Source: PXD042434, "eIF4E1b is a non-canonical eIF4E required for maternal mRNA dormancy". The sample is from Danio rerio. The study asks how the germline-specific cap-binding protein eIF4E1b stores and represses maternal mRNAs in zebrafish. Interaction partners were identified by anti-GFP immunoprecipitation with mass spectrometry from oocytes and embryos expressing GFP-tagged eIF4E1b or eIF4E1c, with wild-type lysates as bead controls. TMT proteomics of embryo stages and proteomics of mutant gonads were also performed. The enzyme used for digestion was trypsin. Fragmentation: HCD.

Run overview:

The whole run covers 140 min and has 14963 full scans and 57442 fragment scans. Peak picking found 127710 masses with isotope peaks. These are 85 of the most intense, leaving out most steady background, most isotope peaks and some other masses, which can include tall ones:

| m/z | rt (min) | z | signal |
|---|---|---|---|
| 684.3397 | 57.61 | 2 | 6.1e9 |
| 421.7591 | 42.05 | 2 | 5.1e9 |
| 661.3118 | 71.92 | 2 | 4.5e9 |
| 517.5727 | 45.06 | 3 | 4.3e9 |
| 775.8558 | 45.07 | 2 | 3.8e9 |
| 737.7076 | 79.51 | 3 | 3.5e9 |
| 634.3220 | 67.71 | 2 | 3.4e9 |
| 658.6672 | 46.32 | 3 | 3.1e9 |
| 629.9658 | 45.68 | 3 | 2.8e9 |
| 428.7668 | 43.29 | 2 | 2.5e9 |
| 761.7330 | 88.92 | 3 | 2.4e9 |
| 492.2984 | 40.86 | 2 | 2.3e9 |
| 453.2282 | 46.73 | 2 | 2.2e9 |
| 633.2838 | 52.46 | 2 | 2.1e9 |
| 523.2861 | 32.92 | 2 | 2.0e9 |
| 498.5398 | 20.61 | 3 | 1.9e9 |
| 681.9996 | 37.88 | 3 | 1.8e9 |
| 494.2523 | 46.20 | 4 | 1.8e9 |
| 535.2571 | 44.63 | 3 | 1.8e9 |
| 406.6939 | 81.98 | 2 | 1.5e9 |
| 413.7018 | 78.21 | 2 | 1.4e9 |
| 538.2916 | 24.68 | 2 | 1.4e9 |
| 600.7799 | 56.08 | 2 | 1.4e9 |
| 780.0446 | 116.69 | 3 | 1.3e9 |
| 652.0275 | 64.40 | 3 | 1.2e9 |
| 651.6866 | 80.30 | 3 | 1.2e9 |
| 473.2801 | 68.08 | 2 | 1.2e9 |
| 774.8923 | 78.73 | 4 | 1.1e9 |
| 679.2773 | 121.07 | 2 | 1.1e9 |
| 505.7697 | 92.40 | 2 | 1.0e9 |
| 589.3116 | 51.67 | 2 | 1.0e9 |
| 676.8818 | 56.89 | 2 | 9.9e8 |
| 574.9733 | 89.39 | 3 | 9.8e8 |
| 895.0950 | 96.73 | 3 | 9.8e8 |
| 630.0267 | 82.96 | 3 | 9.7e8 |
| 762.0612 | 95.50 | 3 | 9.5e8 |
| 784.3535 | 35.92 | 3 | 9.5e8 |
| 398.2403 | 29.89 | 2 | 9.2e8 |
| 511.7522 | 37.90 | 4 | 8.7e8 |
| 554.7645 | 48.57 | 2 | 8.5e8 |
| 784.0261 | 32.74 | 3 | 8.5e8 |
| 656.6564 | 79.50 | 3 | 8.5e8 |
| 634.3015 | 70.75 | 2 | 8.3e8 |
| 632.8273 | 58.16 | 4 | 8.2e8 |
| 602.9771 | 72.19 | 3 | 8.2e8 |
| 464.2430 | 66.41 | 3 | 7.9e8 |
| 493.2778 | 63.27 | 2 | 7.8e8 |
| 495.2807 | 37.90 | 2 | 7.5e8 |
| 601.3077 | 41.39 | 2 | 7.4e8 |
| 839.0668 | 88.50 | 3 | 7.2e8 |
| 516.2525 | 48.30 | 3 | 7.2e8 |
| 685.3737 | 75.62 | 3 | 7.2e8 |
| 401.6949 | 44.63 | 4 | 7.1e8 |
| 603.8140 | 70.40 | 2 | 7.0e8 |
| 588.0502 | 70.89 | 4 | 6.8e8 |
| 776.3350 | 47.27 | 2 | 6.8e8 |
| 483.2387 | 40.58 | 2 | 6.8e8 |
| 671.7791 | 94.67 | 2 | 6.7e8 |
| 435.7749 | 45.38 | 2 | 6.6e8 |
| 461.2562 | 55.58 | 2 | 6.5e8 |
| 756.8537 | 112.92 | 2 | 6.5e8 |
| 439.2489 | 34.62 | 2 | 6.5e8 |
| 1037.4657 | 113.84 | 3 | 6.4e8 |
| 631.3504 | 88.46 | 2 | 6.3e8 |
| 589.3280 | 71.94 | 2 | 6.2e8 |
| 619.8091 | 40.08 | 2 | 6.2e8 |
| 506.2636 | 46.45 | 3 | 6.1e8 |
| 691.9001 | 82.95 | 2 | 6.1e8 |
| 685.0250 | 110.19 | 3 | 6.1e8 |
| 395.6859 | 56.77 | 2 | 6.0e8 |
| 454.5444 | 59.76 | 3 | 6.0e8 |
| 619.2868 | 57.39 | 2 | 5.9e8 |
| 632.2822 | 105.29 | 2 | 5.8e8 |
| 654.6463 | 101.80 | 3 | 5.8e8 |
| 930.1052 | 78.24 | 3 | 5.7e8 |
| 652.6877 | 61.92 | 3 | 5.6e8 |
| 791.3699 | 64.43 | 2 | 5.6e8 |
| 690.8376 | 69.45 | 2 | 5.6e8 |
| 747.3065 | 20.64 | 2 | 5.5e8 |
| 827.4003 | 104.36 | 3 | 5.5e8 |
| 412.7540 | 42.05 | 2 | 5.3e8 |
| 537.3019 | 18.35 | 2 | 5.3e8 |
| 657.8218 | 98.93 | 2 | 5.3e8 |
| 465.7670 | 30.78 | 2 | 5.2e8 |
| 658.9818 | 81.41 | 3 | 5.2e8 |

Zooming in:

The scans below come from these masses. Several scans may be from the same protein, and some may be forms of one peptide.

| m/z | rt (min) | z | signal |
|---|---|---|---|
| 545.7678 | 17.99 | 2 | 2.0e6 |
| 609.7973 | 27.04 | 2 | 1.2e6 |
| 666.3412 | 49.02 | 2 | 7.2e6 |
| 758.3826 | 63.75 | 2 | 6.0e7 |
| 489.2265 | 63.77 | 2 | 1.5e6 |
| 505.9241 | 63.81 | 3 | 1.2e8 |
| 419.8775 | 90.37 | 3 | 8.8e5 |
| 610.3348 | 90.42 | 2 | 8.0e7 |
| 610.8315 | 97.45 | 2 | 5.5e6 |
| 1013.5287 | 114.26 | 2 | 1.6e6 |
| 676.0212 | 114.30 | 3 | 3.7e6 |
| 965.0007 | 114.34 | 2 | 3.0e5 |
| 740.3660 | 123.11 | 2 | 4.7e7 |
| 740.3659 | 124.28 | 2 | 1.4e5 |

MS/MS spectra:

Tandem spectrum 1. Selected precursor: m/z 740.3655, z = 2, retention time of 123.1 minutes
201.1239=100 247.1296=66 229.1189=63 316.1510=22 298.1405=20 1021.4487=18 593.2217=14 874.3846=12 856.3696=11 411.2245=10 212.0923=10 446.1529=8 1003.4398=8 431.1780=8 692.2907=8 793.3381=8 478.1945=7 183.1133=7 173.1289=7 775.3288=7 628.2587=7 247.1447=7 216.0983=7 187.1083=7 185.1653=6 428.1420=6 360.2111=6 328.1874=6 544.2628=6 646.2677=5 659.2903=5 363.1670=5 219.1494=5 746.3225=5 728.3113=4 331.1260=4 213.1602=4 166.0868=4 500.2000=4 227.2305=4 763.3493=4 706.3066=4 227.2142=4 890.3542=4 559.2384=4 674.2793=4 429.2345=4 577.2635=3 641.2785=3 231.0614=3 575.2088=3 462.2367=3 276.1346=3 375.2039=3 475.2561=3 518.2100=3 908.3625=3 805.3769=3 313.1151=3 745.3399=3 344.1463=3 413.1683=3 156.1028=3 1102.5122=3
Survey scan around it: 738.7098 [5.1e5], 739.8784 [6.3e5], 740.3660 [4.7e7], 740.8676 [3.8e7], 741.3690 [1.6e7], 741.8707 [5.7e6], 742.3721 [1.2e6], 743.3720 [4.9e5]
Ion assignments:
247.1296 → y2 +DI
360.2111 → y3 +I
229.1189 → b2 +DL
316.1510 → b3 +S
429.2345 → b4 +I
544.2628 → b5 +D
659.2903 → b6 +D
746.3225 → b7 +S
874.3846 → b8 +Q
1021.4487 → b9 +F
298.1405 → b3-18
411.2245 → b4-18
641.2785 → b6-18
728.3113 → b7-18
856.3696 → b8-18
1003.4398 → b9-18
1102.5122 → b10-18
201.1239 → a2
185.1653 → int. VI-28
213.1602 → int. VI
216.0983 → int. SQ
219.1494 → int. FV-28
231.0614 → int. DD
247.1447 → int. FV
276.1346 → int. QF
313.1151 → int. DSQ-18
328.1874 → int. VID
331.1260 → int. DSQ
344.1463 → int. IDD
363.1670 → int. SQF
375.2039 → int. QFV
431.1780 → int. SIDD
446.1529 → int. DDSQ
462.2367 → int. SQFV
475.2561 → int. FVID
478.1945 → int. DSQF
Matches:
  DLSIDDSQFVIDI - firm, 99%
From: Eukaryotic translation initiation factor 4E-binding protein 3 (eif4ebp3, Q5U3D2)

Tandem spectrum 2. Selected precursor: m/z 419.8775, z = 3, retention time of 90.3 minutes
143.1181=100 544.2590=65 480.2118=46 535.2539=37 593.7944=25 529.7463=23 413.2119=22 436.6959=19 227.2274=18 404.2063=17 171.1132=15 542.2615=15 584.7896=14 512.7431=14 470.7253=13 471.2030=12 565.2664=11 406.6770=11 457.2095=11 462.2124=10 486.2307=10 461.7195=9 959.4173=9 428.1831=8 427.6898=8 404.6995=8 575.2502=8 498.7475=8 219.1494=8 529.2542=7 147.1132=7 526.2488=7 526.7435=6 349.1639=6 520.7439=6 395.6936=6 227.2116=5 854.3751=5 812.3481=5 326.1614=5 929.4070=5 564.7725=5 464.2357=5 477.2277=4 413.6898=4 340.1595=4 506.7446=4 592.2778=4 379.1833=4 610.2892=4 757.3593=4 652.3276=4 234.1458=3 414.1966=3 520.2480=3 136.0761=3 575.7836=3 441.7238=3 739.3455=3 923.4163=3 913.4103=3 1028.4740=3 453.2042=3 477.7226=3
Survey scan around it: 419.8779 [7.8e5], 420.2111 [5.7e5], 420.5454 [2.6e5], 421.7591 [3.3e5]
Ion assignments: none made
Matches: none found

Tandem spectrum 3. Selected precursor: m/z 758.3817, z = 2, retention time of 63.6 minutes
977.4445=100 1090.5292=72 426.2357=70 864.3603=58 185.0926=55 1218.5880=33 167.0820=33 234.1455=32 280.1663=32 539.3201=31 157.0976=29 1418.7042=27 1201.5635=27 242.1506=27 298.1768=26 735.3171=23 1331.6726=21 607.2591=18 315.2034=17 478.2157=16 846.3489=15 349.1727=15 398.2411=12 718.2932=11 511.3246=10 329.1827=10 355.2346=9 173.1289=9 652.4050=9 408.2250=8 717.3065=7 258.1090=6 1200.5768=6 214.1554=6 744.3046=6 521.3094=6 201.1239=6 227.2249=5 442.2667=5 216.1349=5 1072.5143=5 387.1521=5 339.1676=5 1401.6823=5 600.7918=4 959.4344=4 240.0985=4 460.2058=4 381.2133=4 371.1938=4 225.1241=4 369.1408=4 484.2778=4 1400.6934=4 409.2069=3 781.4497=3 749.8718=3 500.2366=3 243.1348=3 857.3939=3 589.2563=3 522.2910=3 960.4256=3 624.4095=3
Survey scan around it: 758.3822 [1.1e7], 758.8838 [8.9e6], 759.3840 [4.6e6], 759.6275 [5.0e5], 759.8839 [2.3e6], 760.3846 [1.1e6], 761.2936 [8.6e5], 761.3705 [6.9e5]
Ion assignments:
234.1455 → y2 +SK
349.1727 → y3 +D
478.2157 → y4 +E
607.2591 → y5 +E
735.3171 → y6 +Q
864.3603 → y7 +E
977.4445 → y8 +I
1090.5292 → y9 +I
1218.5880 → y10 +Q
1331.6726 → y11 +L
1418.7042 → y12 +S
185.0926 → b2 +PS
298.1768 → b3 +L
426.2357 → b4 +Q
539.3201 → b5 +I
652.4050 → b6 +I
781.4497 → b7 +E
216.1349 → y2-18
460.2058 → y4-18
717.3065 → y6-18
718.2932 → y6-17
846.3489 → y7-18
959.4344 → y8-18
960.4256 → y8-17
1072.5143 → y9-18
1200.5768 → y10-18
1201.5635 → y10-17
600.7918 → y10-18^2
1400.6934 → y12-18
1401.6823 → y12-17
167.0820 → b2-18
280.1663 → b3-18
408.2250 → b4-18
409.2069 → b4-17
521.3094 → b5-18
522.2910 → b5-17
157.0976 → a2
398.2411 → a4
511.3246 → a5
624.4095 → a6
749.8718 → parent-17^2
173.1289 → int. SL-28
201.1239 → int. SL
214.1554 → int. LQ-28
225.1241 → int. IE-18
240.0985 → int. EQ-18
242.1506 → int. LQ
243.1348 → int. IE
258.1090 → int. EQ
329.1827 → int. SLQ
355.2346 → int. LQI
369.1408 → int. EQE-18
371.1938 → int. IEQ
387.1521 → int. EQE
442.2667 → int. SLQI
484.2778 → int. QIIE
500.2366 → int. IEQE
Matches:
  PSLQIIEQEEDSK - firm, 99%
From: Eukaryotic translation initiation factor 4E-binding protein 3 (eif4ebp3, Q5U3D2)

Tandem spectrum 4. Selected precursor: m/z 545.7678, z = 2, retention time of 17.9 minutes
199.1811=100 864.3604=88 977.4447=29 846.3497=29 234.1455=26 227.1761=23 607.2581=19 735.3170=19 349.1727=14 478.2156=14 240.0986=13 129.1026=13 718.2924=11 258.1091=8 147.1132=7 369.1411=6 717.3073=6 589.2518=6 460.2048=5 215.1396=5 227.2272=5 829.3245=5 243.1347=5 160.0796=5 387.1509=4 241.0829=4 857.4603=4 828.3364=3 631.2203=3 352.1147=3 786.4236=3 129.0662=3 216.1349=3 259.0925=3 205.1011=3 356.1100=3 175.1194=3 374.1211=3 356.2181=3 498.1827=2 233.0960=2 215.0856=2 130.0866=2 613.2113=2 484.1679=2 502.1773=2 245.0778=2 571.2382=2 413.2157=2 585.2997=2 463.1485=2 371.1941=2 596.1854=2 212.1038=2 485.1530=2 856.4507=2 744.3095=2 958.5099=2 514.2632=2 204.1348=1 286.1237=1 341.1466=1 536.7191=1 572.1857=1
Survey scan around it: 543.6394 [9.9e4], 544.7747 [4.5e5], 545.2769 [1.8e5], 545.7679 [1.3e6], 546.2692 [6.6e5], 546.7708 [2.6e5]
Relative to scan 3, the neutral mass is about 425.23 Da lighter. The peaks in common include that scan's y2, y3, y4, y5, y6, y7 and y8. Shifted by that mass: that scan's b6 to 227.1761 (b2 here), b7 to 356.2181 (b3 here).
Ion assignments:
147.1132 → y1 +K
234.1455 → y2 +S
349.1727 → y3 +D
478.2156 → y4 +E
607.2581 → y5 +E
735.3170 → y6 +Q
864.3604 → y7 +E
977.4447 → y8 +I
227.1761 → b2 +II
356.2181 → b3 +E
129.1026 → y1-18
130.0866 → y1-17
216.1349 → y2-18
460.2048 → y4-18
589.2518 → y5-18
717.3073 → y6-18
718.2924 → y6-17
846.3497 → y7-18
199.1811 → a2
215.1396 → int. IE-28
240.0986 → int. EQ-18
241.0829 → int. EE-18
243.1347 → int. IE
245.0778 → int. ED
258.1091 → int. EQ
259.0925 → int. EE
356.1100 → int. EED-18
369.1411 → int. EQE-18
371.1941 → int. IEQ
374.1211 → int. EED
387.1509 → int. EQE
502.1773 → int. QEED
Matches:
  IIEQEEDSK - firm, 99%
From: Eukaryotic translation initiation factor 4E-binding protein 3 (eif4ebp3, Q5U3D2)

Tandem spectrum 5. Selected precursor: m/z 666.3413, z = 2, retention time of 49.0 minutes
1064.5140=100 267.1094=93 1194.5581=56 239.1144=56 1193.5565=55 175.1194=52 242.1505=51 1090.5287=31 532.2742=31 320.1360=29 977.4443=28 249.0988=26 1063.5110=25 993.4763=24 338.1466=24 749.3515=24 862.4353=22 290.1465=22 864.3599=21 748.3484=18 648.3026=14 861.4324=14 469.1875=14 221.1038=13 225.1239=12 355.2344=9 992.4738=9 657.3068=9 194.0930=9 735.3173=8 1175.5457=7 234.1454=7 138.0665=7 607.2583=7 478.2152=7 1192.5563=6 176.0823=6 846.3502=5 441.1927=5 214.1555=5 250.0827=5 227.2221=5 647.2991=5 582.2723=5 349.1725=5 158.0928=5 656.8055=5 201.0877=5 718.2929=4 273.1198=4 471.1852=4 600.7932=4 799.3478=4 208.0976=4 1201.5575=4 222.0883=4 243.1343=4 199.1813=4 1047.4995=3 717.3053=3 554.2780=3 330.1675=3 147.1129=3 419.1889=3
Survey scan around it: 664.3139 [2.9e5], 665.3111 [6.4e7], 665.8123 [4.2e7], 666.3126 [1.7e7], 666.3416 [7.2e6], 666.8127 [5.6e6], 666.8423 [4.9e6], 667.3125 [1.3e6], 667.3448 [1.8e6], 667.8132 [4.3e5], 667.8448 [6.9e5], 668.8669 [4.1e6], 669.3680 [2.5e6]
Against scan 3, this peptide measures about 184.08 Da lighter. Shared peaks include that scan's y2, y3, y4, y5, y6, y7, y8 and y9. Shifted by that mass: scan 3's b4 to 242.1505 (b2 here), b5 to 355.2344 (b3 here).
Ion assignments:
147.1129 → y1 +K
234.1454 → y2 +S
349.1725 → y3 +D
478.2152 → y4 +E
607.2583 → y5 +E
735.3173 → y6 +Q
864.3599 → y7 +E
977.4443 → y8 +I
1090.5287 → y9 +I
242.1505 → b2 +LQ
355.2344 → b3 +I
717.3053 → y6-18
718.2929 → y6-17
846.3502 → y7-18
1201.5575 → y10-17
600.7932 → y10-18^2
225.1239 → b2-17
214.1555 → a2
Matches:
  LQIIEQEEDSK - firm, 99%
From: Eukaryotic translation initiation factor 4E-binding protein 3 (eif4ebp3, Q5U3D2)

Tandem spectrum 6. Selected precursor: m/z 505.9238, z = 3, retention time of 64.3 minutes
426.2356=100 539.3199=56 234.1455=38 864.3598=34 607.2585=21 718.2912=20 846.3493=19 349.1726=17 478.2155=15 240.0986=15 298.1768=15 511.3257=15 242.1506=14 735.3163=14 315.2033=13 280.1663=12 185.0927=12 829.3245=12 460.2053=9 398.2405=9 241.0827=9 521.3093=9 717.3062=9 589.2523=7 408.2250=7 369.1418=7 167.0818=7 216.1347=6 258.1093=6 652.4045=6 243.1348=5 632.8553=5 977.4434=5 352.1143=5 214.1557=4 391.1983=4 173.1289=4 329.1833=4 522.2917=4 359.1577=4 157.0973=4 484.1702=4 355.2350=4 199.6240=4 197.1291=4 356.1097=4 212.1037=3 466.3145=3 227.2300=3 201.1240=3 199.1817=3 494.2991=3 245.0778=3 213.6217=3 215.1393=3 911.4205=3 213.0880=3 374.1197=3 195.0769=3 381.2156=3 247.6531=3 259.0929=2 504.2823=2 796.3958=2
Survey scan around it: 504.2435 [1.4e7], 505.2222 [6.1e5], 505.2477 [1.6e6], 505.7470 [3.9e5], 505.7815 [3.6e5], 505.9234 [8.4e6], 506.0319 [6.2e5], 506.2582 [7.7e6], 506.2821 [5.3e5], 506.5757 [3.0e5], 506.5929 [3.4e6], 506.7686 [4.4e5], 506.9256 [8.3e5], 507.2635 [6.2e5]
Same neutral mass as scan 3, in a different charge state. Recurring here: scan 3's b6, y2, y3, y4, y5, y6, y7 and y8.
Ion assignments:
234.1455 → y2 +SK
349.1726 → y3 +D
478.2155 → y4 +E
607.2585 → y5 +E
735.3163 → y6 +Q
864.3598 → y7 +E
977.4434 → y8 +I
185.0927 → b2 +PS
298.1768 → b3 +L
426.2356 → b4 +Q
539.3199 → b5 +I
652.4045 → b6 +I
216.1347 → y2-18
460.2053 → y4-18
589.2523 → y5-18
717.3062 → y6-18
718.2912 → y6-17
359.1577 → y6-18^2
846.3493 → y7-18
167.0818 → b2-18
280.1663 → b3-18
408.2250 → b4-18
521.3093 → b5-18
522.2917 → b5-17
157.0973 → a2
398.2405 → a4
511.3257 → a5
173.1289 → int. SL-28
201.1240 → int. SL
214.1557 → int. LQ-28
215.1393 → int. IE-28
240.0986 → int. EQ-18
241.0827 → int. EE-18
242.1506 → int. LQ
243.1348 → int. IE
245.0778 → int. ED
258.1093 → int. EQ
259.0929 → int. EE
329.1833 → int. SLQ
355.2350 → int. LQI
356.1097 → int. EED-18
374.1197 → int. EED
Matches:
  PSLQIIEQEEDSK - firm, 99%
From: Eukaryotic translation initiation factor 4E-binding protein 3 (eif4ebp3, Q5U3D2)

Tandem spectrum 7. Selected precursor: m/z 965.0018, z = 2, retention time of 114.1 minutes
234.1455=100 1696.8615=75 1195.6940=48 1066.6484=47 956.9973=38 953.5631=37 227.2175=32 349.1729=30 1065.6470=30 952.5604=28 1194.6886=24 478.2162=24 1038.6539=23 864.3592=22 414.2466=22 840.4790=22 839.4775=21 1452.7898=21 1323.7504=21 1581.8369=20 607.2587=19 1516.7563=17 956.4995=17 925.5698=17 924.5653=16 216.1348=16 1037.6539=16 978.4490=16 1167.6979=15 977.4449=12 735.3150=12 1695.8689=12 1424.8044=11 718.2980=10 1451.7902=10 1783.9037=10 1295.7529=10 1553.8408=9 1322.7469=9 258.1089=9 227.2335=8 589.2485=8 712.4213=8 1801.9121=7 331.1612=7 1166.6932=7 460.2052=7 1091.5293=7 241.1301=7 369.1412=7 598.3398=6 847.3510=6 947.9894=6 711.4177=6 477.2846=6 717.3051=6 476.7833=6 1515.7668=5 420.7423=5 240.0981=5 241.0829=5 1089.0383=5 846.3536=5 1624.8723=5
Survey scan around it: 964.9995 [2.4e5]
Against scan 6, this peptide measures about 413.24 Da heavier. Recurring here: scan 6's y2, y3, y4, y5, y6, y7 and y8. Shifted by that mass: scan 6's b3 to 711.4177 (b7 here), b4 to 839.4775 (b8 here), b5 to 952.5604 (b9 here), b6 to 1065.6470 (b10 here).
Ion assignments:
234.1455 → y2 +SK
349.1729 → y3 +D
478.2162 → y4 +E
607.2587 → y5 +E
735.3150 → y6 +Q
864.3592 → y7 +E
977.4449 → y8 +I
1515.7668 → y13
414.2466 → b4
711.4177 → b7 +PSL
839.4775 → b8 +Q
952.5604 → b9 +I
476.7833 → b9^2
1065.6470 → b10 +I
1194.6886 → b11 +E
1322.7469 → b12 +Q
1451.7902 → b13 +E
1695.8689 → b15 +ED
216.1348 → y2-18
331.1612 → y3-18
460.2052 → y4-18
589.2485 → y5-18
717.3051 → y6-18
718.2980 → y6-17
846.3536 → y7-18
924.5653 → a9
1037.6539 → a10
1166.6932 → a11
240.0981 → int. EQ-18
258.1089 → int. EQ
477.2846 → b9^2 13C
840.4790 → b8 13C
925.5698 → a9 13C
Matches:
  GVTRPSLQIIEQEEDSK - firm, 99%
From: Eukaryotic translation initiation factor 4E-binding protein 3 (eif4ebp3, Q5U3D2)

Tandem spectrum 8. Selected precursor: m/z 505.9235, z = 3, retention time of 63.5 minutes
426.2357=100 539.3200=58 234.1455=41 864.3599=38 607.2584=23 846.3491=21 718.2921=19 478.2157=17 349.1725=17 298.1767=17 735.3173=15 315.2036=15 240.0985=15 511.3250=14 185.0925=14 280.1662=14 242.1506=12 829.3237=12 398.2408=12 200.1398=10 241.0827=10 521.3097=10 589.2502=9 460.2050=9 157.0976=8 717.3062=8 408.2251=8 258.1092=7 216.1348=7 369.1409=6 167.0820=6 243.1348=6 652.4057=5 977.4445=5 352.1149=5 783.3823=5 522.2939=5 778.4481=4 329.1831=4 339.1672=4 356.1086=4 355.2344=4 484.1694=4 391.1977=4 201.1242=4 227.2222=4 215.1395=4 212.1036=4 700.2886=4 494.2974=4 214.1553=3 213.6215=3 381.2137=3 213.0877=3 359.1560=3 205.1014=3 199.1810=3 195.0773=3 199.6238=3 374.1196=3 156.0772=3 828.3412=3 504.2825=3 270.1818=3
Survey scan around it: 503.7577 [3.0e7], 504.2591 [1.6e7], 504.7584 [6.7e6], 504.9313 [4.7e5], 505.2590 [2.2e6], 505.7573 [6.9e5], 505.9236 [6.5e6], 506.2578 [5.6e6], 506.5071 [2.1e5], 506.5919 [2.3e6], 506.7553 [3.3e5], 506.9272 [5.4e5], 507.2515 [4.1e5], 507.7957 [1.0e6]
The same neutral mass as scan 3, at another charge and at about the same time. The peaks in common include scan 3's b6, y2, y3, y4, y5, y6, y7 and y8.
Ion assignments:
234.1455 → y2 +SK
349.1725 → y3 +D
478.2157 → y4 +E
607.2584 → y5 +E
735.3173 → y6 +Q
864.3599 → y7 +E
977.4445 → y8 +I
185.0925 → b2 +PS
298.1767 → b3 +L
426.2357 → b4 +Q
539.3200 → b5 +I
652.4057 → b6 +I
216.1348 → y2-18
460.2050 → y4-18
589.2502 → y5-18
717.3062 → y6-18
718.2921 → y6-17
359.1560 → y6-18^2
846.3491 → y7-18
167.0820 → b2-18
280.1662 → b3-18
408.2251 → b4-18
521.3097 → b5-18
522.2939 → b5-17
157.0976 → a2
270.1818 → a3
398.2408 → a4
511.3250 → a5
201.1242 → int. SL
214.1553 → int. LQ-28
215.1395 → int. IE-28
240.0985 → int. EQ-18
242.1506 → int. LQ
243.1348 → int. IE
258.1092 → int. EQ
329.1831 → int. SLQ
355.2344 → int. LQI
356.1086 → int. EED-18
374.1196 → int. EED
Matches:
  PSLQIIEQEEDSK - firm, 99%
From: Eukaryotic translation initiation factor 4E-binding protein 3 (eif4ebp3, Q5U3D2)

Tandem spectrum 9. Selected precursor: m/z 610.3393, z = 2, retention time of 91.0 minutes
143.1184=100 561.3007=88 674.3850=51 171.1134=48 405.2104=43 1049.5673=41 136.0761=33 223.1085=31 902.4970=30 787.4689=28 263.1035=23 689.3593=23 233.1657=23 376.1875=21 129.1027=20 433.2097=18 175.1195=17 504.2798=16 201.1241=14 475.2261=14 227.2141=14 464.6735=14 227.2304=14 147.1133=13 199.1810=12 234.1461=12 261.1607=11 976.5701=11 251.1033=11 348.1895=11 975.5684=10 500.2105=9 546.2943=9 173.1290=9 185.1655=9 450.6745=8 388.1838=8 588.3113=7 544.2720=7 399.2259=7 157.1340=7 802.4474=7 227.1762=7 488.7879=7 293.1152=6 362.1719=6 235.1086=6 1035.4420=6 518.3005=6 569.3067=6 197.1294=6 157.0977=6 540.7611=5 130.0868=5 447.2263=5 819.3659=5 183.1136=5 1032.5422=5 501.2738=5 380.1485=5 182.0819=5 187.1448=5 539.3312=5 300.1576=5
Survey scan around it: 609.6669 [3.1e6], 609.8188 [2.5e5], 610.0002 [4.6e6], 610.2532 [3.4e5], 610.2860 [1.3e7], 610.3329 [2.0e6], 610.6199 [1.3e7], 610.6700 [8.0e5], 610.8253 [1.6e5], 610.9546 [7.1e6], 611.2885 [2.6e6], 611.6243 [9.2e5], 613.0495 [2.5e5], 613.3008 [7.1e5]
Ion assignments:
147.1133 → y1 +K
234.1461 → y2 +S
348.1895 → y3 +N
405.2104 → y4 +G
504.2798 → y5 +V
561.3007 → y6 +G
674.3850 → y7 +L
787.4689 → y8 +L
902.4970 → y9 +D
1049.5673 → y10 +F
171.1134 → b2 +AV
433.2097 → b4 +FD
546.2943 → b5 +L
129.1027 → y1-18
130.0868 → y1-17
388.1838 → y4-17
544.2720 → y6-17
1032.5422 → y10-17
143.1184 → a2
518.3005 → a5
157.0977 → int. GV
199.1810 → int. LL-28
227.1762 → int. LL
235.1086 → int. FD-28
263.1035 → int. FD
362.1719 → int. VFD
376.1875 → int. FDL
399.2259 → int. DLLG
Matches:
  AVFDLLGVGNSK - firm, 99%
From: Uncharacterized protein si:ch1073-263o8.2 isoform X1 (si:ch1073-263o8.2, A0AB32TAB8)

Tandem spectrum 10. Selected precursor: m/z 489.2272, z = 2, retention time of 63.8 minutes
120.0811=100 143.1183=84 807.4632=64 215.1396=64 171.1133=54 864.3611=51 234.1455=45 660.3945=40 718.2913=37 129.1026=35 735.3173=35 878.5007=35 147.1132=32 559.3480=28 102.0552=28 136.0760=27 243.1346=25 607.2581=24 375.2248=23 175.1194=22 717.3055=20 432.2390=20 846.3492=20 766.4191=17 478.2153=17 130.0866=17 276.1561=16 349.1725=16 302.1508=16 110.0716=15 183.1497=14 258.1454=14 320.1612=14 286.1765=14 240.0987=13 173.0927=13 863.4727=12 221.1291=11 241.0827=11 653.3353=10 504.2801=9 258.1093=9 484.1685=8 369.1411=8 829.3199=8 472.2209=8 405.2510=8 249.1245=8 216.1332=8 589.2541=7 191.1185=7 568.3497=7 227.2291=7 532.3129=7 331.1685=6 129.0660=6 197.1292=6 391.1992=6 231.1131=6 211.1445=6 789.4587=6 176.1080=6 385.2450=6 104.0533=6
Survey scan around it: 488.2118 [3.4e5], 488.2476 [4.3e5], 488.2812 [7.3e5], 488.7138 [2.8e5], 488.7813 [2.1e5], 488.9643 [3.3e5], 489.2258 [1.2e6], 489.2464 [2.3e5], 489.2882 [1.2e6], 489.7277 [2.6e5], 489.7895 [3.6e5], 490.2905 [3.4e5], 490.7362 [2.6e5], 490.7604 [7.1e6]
Compared with scan 4, the neutral mass is about 113.08 Da lighter. The peaks in common include scan 4's y1, y2, y3, y4, y5, y6 and y7. Moved by the same mass: that scan's b3 to 243.1346 (b2 here).
Ion assignments:
147.1132 → y1 +K
234.1455 → y2 +S
349.1725 → y3 +D
478.2153 → y4 +E
607.2581 → y5 +E
735.3173 → y6 +Q
864.3611 → y7 +E
243.1346 → b2 +IE
129.1026 → y1-18
130.0866 → y1-17
216.1332 → y2-18
717.3055 → y6-18
718.2913 → y6-17
846.3492 → y7-18
215.1396 → a2
102.0552 → immonium E
Matches:
  IEQEEDSK - firm, 99%
From: Eukaryotic translation initiation factor 4E-binding protein 3 (eif4ebp3, Q5U3D2)

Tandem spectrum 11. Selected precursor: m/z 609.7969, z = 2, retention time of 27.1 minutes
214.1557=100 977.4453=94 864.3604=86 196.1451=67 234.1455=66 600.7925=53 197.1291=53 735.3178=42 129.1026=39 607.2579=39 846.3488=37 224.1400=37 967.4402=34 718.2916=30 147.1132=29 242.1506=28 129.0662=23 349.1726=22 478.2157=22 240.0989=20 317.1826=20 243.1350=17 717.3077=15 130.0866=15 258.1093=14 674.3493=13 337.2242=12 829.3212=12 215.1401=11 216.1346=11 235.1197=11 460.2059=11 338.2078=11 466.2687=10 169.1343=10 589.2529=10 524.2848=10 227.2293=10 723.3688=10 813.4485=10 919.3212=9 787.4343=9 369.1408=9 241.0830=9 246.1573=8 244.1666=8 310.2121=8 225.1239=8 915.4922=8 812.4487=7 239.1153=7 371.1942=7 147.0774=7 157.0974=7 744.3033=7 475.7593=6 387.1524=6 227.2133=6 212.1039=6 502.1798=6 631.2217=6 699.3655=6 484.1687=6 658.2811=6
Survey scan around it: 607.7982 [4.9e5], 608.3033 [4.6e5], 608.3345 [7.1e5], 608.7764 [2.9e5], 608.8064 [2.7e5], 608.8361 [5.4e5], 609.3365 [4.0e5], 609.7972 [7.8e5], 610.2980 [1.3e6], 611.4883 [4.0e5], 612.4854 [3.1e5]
Compared with scan 5, the neutral mass is about 113.09 Da lighter. The peaks in common include that scan's y1, y2, y3, y4, y5, y6, y7 and y8. Moved by the same mass: scan 5's b3 to 242.1506 (b2 here).
Ion assignments:
147.1132 → y1 +K
234.1455 → y2 +S
349.1726 → y3 +D
478.2157 → y4 +E
607.2579 → y5 +E
735.3178 → y6 +Q
864.3604 → y7 +E
977.4453 → y8 +I
242.1506 → b2 +QI
129.1026 → y1-18
130.0866 → y1-17
216.1346 → y2-18
460.2059 → y4-18
589.2529 → y5-18
717.3077 → y6-18
718.2916 → y6-17
846.3488 → y7-18
224.1400 → b2-18
225.1239 → b2-17
337.2242 → b3-18
338.2078 → b3-17
466.2687 → b4-18
723.3688 → b6-18
967.4402 → b8-18
214.1557 → a2
600.7925 → parent-18^2
215.1401 → int. IE-28
240.0989 → int. EQ-18
243.1350 → int. IE
258.1093 → int. EQ
369.1408 → int. EQE-18
371.1942 → int. IEQ
387.1524 → int. EQE
502.1798 → int. QEED
Matches:
  QIIEQEEDSK - firm, 99%
From: Eukaryotic translation initiation factor 4E-binding protein 3 (eif4ebp3, Q5U3D2)

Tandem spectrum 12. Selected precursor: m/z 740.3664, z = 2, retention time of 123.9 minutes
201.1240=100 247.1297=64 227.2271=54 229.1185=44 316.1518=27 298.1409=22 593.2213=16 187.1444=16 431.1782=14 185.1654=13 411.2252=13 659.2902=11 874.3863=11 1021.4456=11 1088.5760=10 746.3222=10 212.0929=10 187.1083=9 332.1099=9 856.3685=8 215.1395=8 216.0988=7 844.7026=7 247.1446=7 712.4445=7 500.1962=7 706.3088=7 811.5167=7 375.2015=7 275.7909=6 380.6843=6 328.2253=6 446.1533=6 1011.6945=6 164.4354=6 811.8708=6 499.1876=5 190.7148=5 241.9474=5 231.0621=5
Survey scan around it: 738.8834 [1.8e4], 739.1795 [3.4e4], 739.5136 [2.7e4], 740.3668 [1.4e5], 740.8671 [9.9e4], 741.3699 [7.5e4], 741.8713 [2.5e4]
Same precursor as scan 1. Recurring here: scan 1's b2, b3, b6, b7, b8, b9 and y2.
Ion assignments:
247.1297 → y2 +DI
229.1185 → b2 +DL
316.1518 → b3 +S
659.2902 → b6 +IDD
746.3222 → b7 +S
874.3863 → b8 +Q
1021.4456 → b9 +F
298.1409 → b3-18
411.2252 → b4-18
856.3685 → b8-18
201.1240 → a2
216.0988 → int. SQ
231.0621 → int. DD
247.1446 → int. FV
375.2015 → int. QFV
431.1782 → int. SIDD
446.1533 → int. DDSQ
Matches:
  DLSIDDSQFVIDI - firm, 99%
From: Eukaryotic translation initiation factor 4E-binding protein 3 (eif4ebp3, Q5U3D2)

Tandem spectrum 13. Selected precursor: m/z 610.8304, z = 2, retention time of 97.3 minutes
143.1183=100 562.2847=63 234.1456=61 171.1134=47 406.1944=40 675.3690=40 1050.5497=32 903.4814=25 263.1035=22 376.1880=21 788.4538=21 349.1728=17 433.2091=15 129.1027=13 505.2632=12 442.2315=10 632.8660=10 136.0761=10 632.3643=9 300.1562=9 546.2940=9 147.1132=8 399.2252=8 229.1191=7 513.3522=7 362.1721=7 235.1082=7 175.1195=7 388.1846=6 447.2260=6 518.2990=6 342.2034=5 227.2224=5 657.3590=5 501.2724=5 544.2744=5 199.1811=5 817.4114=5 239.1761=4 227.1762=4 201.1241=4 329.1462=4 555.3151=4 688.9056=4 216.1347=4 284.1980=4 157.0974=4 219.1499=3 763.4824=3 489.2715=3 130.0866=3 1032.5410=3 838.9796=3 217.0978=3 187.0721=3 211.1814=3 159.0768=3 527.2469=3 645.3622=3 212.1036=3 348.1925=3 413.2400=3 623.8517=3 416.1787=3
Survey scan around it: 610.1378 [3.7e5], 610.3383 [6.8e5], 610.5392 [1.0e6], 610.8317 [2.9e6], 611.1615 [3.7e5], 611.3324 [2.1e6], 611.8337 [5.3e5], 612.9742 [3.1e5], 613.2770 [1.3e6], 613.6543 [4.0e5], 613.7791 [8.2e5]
Relative to scan 9, this peptide measures about 0.98 Da heavier. The peaks in common include scan 9's b2, b4, b5, y1 and y2. Moved by the same mass: that scan's y3 to 349.1728, y4 to 406.1944, y5 to 505.2632, y6 to 562.2847, y7 to 675.3690.
Ion assignments:
147.1132 → y1 +K
234.1456 → y2 +S
349.1728 → y3 +N(deam)
406.1944 → y4 +G
505.2632 → y5 +V
562.2847 → y6 +G
675.3690 → y7 +L
788.4538 → y8 +L
903.4814 → y9 +D
1050.5497 → y10 +F
171.1134 → b2 +AV
433.2091 → b4 +FD
546.2940 → b5 +L
129.1027 → y1-18
130.0866 → y1-17
216.1347 → y2-18
388.1846 → y4-18
544.2744 → y6-18
657.3590 → y7-18
1032.5410 → y10-18
143.1183 → a2
518.2990 → a5
157.0974 → int. GV
199.1811 → int. LL-28
201.1241 → int. DL-28
227.1762 → int. LL
229.1191 → int. DL
235.1082 → int. FD-28
263.1035 → int. FD
284.1980 → int. LLG
329.1462 → int. GVGN(deam)
342.2034 → int. DLL
362.1721 → int. VFD
376.1880 → int. FDL
399.2252 → int. DLLG
489.2715 → int. FDLL
Matches:
  AVFDLLGVGN(deam)SK - firm, 99%
From: Uncharacterized protein si:ch1073-263o8.2 isoform X1 (si:ch1073-263o8.2, A0AB32TAB8)

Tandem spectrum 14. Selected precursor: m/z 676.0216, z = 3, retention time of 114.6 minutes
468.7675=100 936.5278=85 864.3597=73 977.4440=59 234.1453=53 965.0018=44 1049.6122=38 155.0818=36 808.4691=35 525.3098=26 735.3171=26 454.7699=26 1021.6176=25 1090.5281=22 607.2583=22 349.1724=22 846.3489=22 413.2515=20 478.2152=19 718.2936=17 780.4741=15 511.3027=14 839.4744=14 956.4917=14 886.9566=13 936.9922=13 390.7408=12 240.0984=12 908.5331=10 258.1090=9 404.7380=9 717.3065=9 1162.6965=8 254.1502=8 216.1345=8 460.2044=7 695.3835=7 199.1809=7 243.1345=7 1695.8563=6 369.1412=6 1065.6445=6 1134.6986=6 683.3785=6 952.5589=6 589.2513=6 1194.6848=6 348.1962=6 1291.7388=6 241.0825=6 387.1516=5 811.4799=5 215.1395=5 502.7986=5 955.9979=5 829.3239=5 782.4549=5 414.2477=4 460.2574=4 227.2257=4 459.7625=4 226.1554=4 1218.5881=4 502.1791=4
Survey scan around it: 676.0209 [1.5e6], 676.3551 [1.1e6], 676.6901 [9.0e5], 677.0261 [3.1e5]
Against scan 7, this peptide measures about 97.05 Da heavier. The peaks in common include that scan's y2, y3, y4, y5, y6, y7 and y8. Shifted by that mass, divided by the ion's charge: scan 7's b4 to 511.3027 (b5 here), b7 to 808.4691 (b8 here), b8 to 936.5278 (b9 here), b9 to 1049.6122 (b10 here), b9^2 to 525.3098 (b10^2 here).
Ion assignments:
234.1453 → y2 +SK
349.1724 → y3 +D
478.2152 → y4 +E
607.2583 → y5 +E
735.3171 → y6 +Q
864.3597 → y7 +E
977.4440 → y8 +I
1090.5281 → y9 +I
1218.5881 → y10 +Q
886.9566 → y15^2
965.0018 → y17^2 +GV
155.0818 → b2 +PG
254.1502 → b3 +V
511.3027 → b5 +TR
695.3835 → b7 +PS
348.1962 → b7^2
808.4691 → b8 +L
404.7380 → b8^2
936.5278 → b9 +Q
468.7675 → b9^2
1049.6122 → b10 +I
525.3098 → b10^2
1162.6965 → b11 +I
1291.7388 → b12 +E
216.1345 → y2-18
460.2044 → y4-18
589.2513 → y5-18
717.3065 → y6-18
718.2936 → y6-17
846.3489 → y7-18
955.9979 → y17-18^2
956.4917 → y17-17^2
459.7625 → b9-18^2
460.2574 → b9-17^2
226.1554 → a3
780.4741 → a8
908.5331 → a9
1021.6176 → a10
1134.6986 → a11
215.1395 → int. IE-28
240.0984 → int. EQ-18
243.1345 → int. IE
258.1090 → int. EQ
369.1412 → int. EQE-18
387.1516 → int. EQE
414.2477 → int. GVTR
502.1791 → int. QEED
Matches:
  PGVTRPSLQIIEQEEDSK - firm, 99%
From: Eukaryotic translation initiation factor 4E-binding protein 3 (eif4ebp3, Q5U3D2)

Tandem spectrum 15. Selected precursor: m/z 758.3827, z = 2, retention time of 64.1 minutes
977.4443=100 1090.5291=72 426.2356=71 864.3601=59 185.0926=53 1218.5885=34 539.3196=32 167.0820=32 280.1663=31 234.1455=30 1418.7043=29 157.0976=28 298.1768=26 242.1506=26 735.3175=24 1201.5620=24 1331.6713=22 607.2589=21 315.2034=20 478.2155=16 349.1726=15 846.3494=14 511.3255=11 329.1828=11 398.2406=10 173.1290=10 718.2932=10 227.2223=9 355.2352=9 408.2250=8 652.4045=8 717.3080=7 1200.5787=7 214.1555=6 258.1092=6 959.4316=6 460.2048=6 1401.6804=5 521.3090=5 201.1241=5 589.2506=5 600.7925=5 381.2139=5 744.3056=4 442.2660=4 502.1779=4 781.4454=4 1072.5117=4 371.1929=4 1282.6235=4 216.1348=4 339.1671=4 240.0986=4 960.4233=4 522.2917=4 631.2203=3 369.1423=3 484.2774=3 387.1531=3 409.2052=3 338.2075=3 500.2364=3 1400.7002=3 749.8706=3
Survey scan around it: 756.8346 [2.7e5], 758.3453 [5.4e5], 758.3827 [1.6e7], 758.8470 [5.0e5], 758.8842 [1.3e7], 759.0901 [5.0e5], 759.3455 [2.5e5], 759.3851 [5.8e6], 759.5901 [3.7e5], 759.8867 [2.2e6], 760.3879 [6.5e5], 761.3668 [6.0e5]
Same neutral mass as scan 6, in a different charge state and at about the same time. Shared peaks include that scan's b6, y2, y3, y4, y5, y6, y7 and y8.
Ion assignments:
234.1455 → y2 +SK
349.1726 → y3 +D
478.2155 → y4 +E
607.2589 → y5 +E
735.3175 → y6 +Q
864.3601 → y7 +E
977.4443 → y8 +I
1090.5291 → y9 +I
1218.5885 → y10 +Q
1331.6713 → y11 +L
1418.7043 → y12 +S
185.0926 → b2 +PS
298.1768 → b3 +L
426.2356 → b4 +Q
539.3196 → b5 +I
652.4045 → b6 +I
781.4454 → b7 +E
1282.6235 → b11
216.1348 → y2-18
460.2048 → y4-18
589.2506 → y5-18
717.3080 → y6-18
718.2932 → y6-17
846.3494 → y7-18
959.4316 → y8-18
960.4233 → y8-17
1072.5117 → y9-18
1200.5787 → y10-18
1201.5620 → y10-17
600.7925 → y10-18^2
1400.7002 → y12-18
1401.6804 → y12-17
167.0820 → b2-18
280.1663 → b3-18
408.2250 → b4-18
409.2052 → b4-17
521.3090 → b5-18
522.2917 → b5-17
157.0976 → a2
398.2406 → a4
511.3255 → a5
749.8706 → parent-17^2
173.1290 → int. SL-28
201.1241 → int. SL
214.1555 → int. LQ-28
240.0986 → int. EQ-18
242.1506 → int. LQ
258.1092 → int. EQ
329.1828 → int. SLQ
355.2352 → int. LQI
369.1423 → int. EQE-18
371.1929 → int. IEQ
387.1531 → int. EQE
442.2660 → int. SLQI
484.2774 → int. QIIE
500.2364 → int. IEQE
502.1779 → int. QEED
Matches:
  PSLQIIEQEEDSK - firm, 99%
From: Eukaryotic translation initiation factor 4E-binding protein 3 (eif4ebp3, Q5U3D2)

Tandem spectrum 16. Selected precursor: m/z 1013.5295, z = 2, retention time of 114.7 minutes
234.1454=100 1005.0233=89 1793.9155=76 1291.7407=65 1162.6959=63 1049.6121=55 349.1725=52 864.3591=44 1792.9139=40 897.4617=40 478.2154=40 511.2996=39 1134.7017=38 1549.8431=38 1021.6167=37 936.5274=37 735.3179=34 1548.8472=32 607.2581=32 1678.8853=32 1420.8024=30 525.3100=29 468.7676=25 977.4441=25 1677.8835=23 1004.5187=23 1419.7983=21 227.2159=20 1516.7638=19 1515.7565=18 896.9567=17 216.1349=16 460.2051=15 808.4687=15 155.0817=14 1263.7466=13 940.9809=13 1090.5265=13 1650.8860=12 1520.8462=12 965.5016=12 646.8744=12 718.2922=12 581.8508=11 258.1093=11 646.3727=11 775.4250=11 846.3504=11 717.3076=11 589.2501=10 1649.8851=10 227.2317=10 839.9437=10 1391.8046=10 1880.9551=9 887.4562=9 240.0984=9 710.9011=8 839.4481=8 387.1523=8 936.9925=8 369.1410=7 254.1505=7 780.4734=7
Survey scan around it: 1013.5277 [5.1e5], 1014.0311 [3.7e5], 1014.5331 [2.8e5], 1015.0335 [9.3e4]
The same neutral mass as scan 14, at another charge and at about the same time. Shared peaks include scan 14's y2, y3, y4, y5, y6, y7, y8 and y9.
Ion assignments:
234.1454 → y2 +SK
349.1725 → y3 +D
478.2154 → y4 +E
607.2581 → y5 +E
735.3179 → y6 +Q
864.3591 → y7 +E
977.4441 → y8 +I
1090.5265 → y9 +I
1515.7565 → y13
155.0817 → b2 +PG
254.1505 → b3 +V
511.2996 → b5 +TR
808.4687 → b8 +PSL
936.5274 → b9 +Q
468.7676 → b9^2
1049.6121 → b10 +I
525.3100 → b10^2
1162.6959 → b11 +I
581.8508 → b11^2
1291.7407 → b12 +E
646.3727 → b12^2
1419.7983 → b13 +Q
1548.8472 → b14 +E
1677.8835 → b15 +E
839.4481 → b15^2
1792.9139 → b16 +D
896.9567 → b16^2
216.1349 → y2-18
460.2051 → y4-18
589.2501 → y5-18
717.3076 → y6-18
718.2922 → y6-17
846.3504 → y7-18
780.4734 → a8
1021.6167 → a10
1134.7017 → a11
1263.7466 → a12
1391.8046 → a13
1520.8462 → a14
1649.8851 → a15
1004.5187 → parent-18^2
1005.0233 → parent-17^2
240.0984 → int. EQ-18
258.1093 → int. EQ
369.1410 → int. EQE-18
387.1523 → int. EQE
646.8744 → b12^2 13C
839.9437 → b15^2 13C
1420.8024 → b13 13C
1516.7638 → y13 13C
1549.8431 → b14 13C
1650.8860 → a15 13C
1678.8853 → b15 13C
1793.9155 → b16 13C
Matches:
  PGVTRPSLQIIEQEEDSK - firm, 99%
From: Eukaryotic translation initiation factor 4E-binding protein 3 (eif4ebp3, Q5U3D2)

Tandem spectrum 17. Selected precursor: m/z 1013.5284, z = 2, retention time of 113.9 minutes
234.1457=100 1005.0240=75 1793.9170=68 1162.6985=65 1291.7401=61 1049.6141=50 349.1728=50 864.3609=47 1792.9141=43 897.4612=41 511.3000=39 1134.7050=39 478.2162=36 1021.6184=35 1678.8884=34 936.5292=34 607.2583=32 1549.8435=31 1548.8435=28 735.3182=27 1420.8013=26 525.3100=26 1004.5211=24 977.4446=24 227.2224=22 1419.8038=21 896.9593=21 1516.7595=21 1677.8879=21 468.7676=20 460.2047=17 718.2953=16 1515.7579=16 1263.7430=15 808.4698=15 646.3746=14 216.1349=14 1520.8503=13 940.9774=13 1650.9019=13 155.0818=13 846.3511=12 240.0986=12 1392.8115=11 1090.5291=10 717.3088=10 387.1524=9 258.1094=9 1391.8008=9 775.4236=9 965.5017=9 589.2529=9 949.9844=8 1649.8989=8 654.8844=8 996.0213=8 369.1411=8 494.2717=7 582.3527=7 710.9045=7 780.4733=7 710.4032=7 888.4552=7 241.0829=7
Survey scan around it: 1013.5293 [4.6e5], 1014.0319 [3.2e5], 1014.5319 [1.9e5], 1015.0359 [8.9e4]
Same neutral mass as scan 14, in a different charge state. Recurring here: that scan's y2, y3, y4, y5, y6, y7, y8 and y9.
Ion assignments:
234.1457 → y2 +SK
349.1728 → y3 +D
478.2162 → y4 +E
607.2583 → y5 +E
735.3182 → y6 +Q
864.3609 → y7 +E
977.4446 → y8 +I
1090.5291 → y9 +I
1515.7579 → y13
155.0818 → b2 +PG
511.3000 → b5 +VTR
808.4698 → b8 +PSL
936.5292 → b9 +Q
468.7676 → b9^2
1049.6141 → b10 +I
525.3100 → b10^2
1162.6985 → b11 +I
1291.7401 → b12 +E
646.3746 → b12^2
1419.8038 → b13 +Q
710.4032 → b13^2
1548.8435 → b14 +E
1677.8879 → b15 +E
1792.9141 → b16 +D
896.9593 → b16^2
216.1349 → y2-18
460.2047 → y4-18
589.2529 → y5-18
717.3088 → y6-18
718.2953 → y6-17
846.3511 → y7-18
494.2717 → b5-17
888.4552 → b16-17^2
780.4733 → a8
1021.6184 → a10
1134.7050 → a11
1263.7430 → a12
1391.8008 → a13
1520.8503 → a14
1649.8989 → a15
1004.5211 → parent-18^2
1005.0240 → parent-17^2
240.0986 → int. EQ-18
258.1094 → int. EQ
369.1411 → int. EQE-18
387.1524 → int. EQE
710.9045 → b13^2 13C
897.4612 → b16^2 13C
1392.8115 → a13 13C
1420.8013 → b13 13C
1516.7595 → y13 13C
1549.8435 → b14 13C
1650.9019 → a15 13C
1678.8884 → b15 13C
1793.9170 → b16 13C
Matches:
  PGVTRPSLQIIEQEEDSK - firm, 99%
From: Eukaryotic translation initiation factor 4E-binding protein 3 (eif4ebp3, Q5U3D2)

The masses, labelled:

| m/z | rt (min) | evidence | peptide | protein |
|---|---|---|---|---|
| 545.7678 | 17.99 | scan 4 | IIEQEEDSK | eif4ebp3 |
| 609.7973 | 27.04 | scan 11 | QIIEQEEDSK | eif4ebp3 |
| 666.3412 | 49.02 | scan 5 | LQIIEQEEDSK | eif4ebp3 |
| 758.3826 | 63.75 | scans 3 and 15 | PSLQIIEQEEDSK | eif4ebp3 |
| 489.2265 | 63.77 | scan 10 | IEQEEDSK | eif4ebp3 |
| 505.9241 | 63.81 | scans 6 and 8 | PSLQIIEQEEDSK | eif4ebp3 |
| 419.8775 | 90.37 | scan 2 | no label | - |
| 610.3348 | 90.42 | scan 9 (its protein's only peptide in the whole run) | AVFDLLGVGNSK | Uncharacterized protein si:ch1073-263o8.2 isoform X1 (A0AB32TAB8) (rests on one peptide) |
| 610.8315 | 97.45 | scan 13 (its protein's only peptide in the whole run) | AVFDLLGVGN(deam)SK | Uncharacterized protein si:ch1073-263o8.2 isoform X1 (A0AB32TAB8) (rests on one peptide) |
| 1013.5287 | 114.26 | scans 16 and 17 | PGVTRPSLQIIEQEEDSK | eif4ebp3 |
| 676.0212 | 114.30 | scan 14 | PGVTRPSLQIIEQEEDSK | eif4ebp3 |
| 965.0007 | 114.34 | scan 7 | GVTRPSLQIIEQEEDSK | eif4ebp3 |
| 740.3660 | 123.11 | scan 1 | DLSIDDSQFVIDI | eif4ebp3 |
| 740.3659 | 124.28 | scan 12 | DLSIDDSQFVIDI | eif4ebp3 |

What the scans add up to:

- Scans 1, 3, 4, 5, 6, 7, 8, 10, 11, 12, 14, 15, 16 and 17: 8 peptides of Eukaryotic translation initiation factor 4E-binding protein 3 (eif4ebp3, Q5U3D2). These scans cover residues 74-104 of its 104 residues.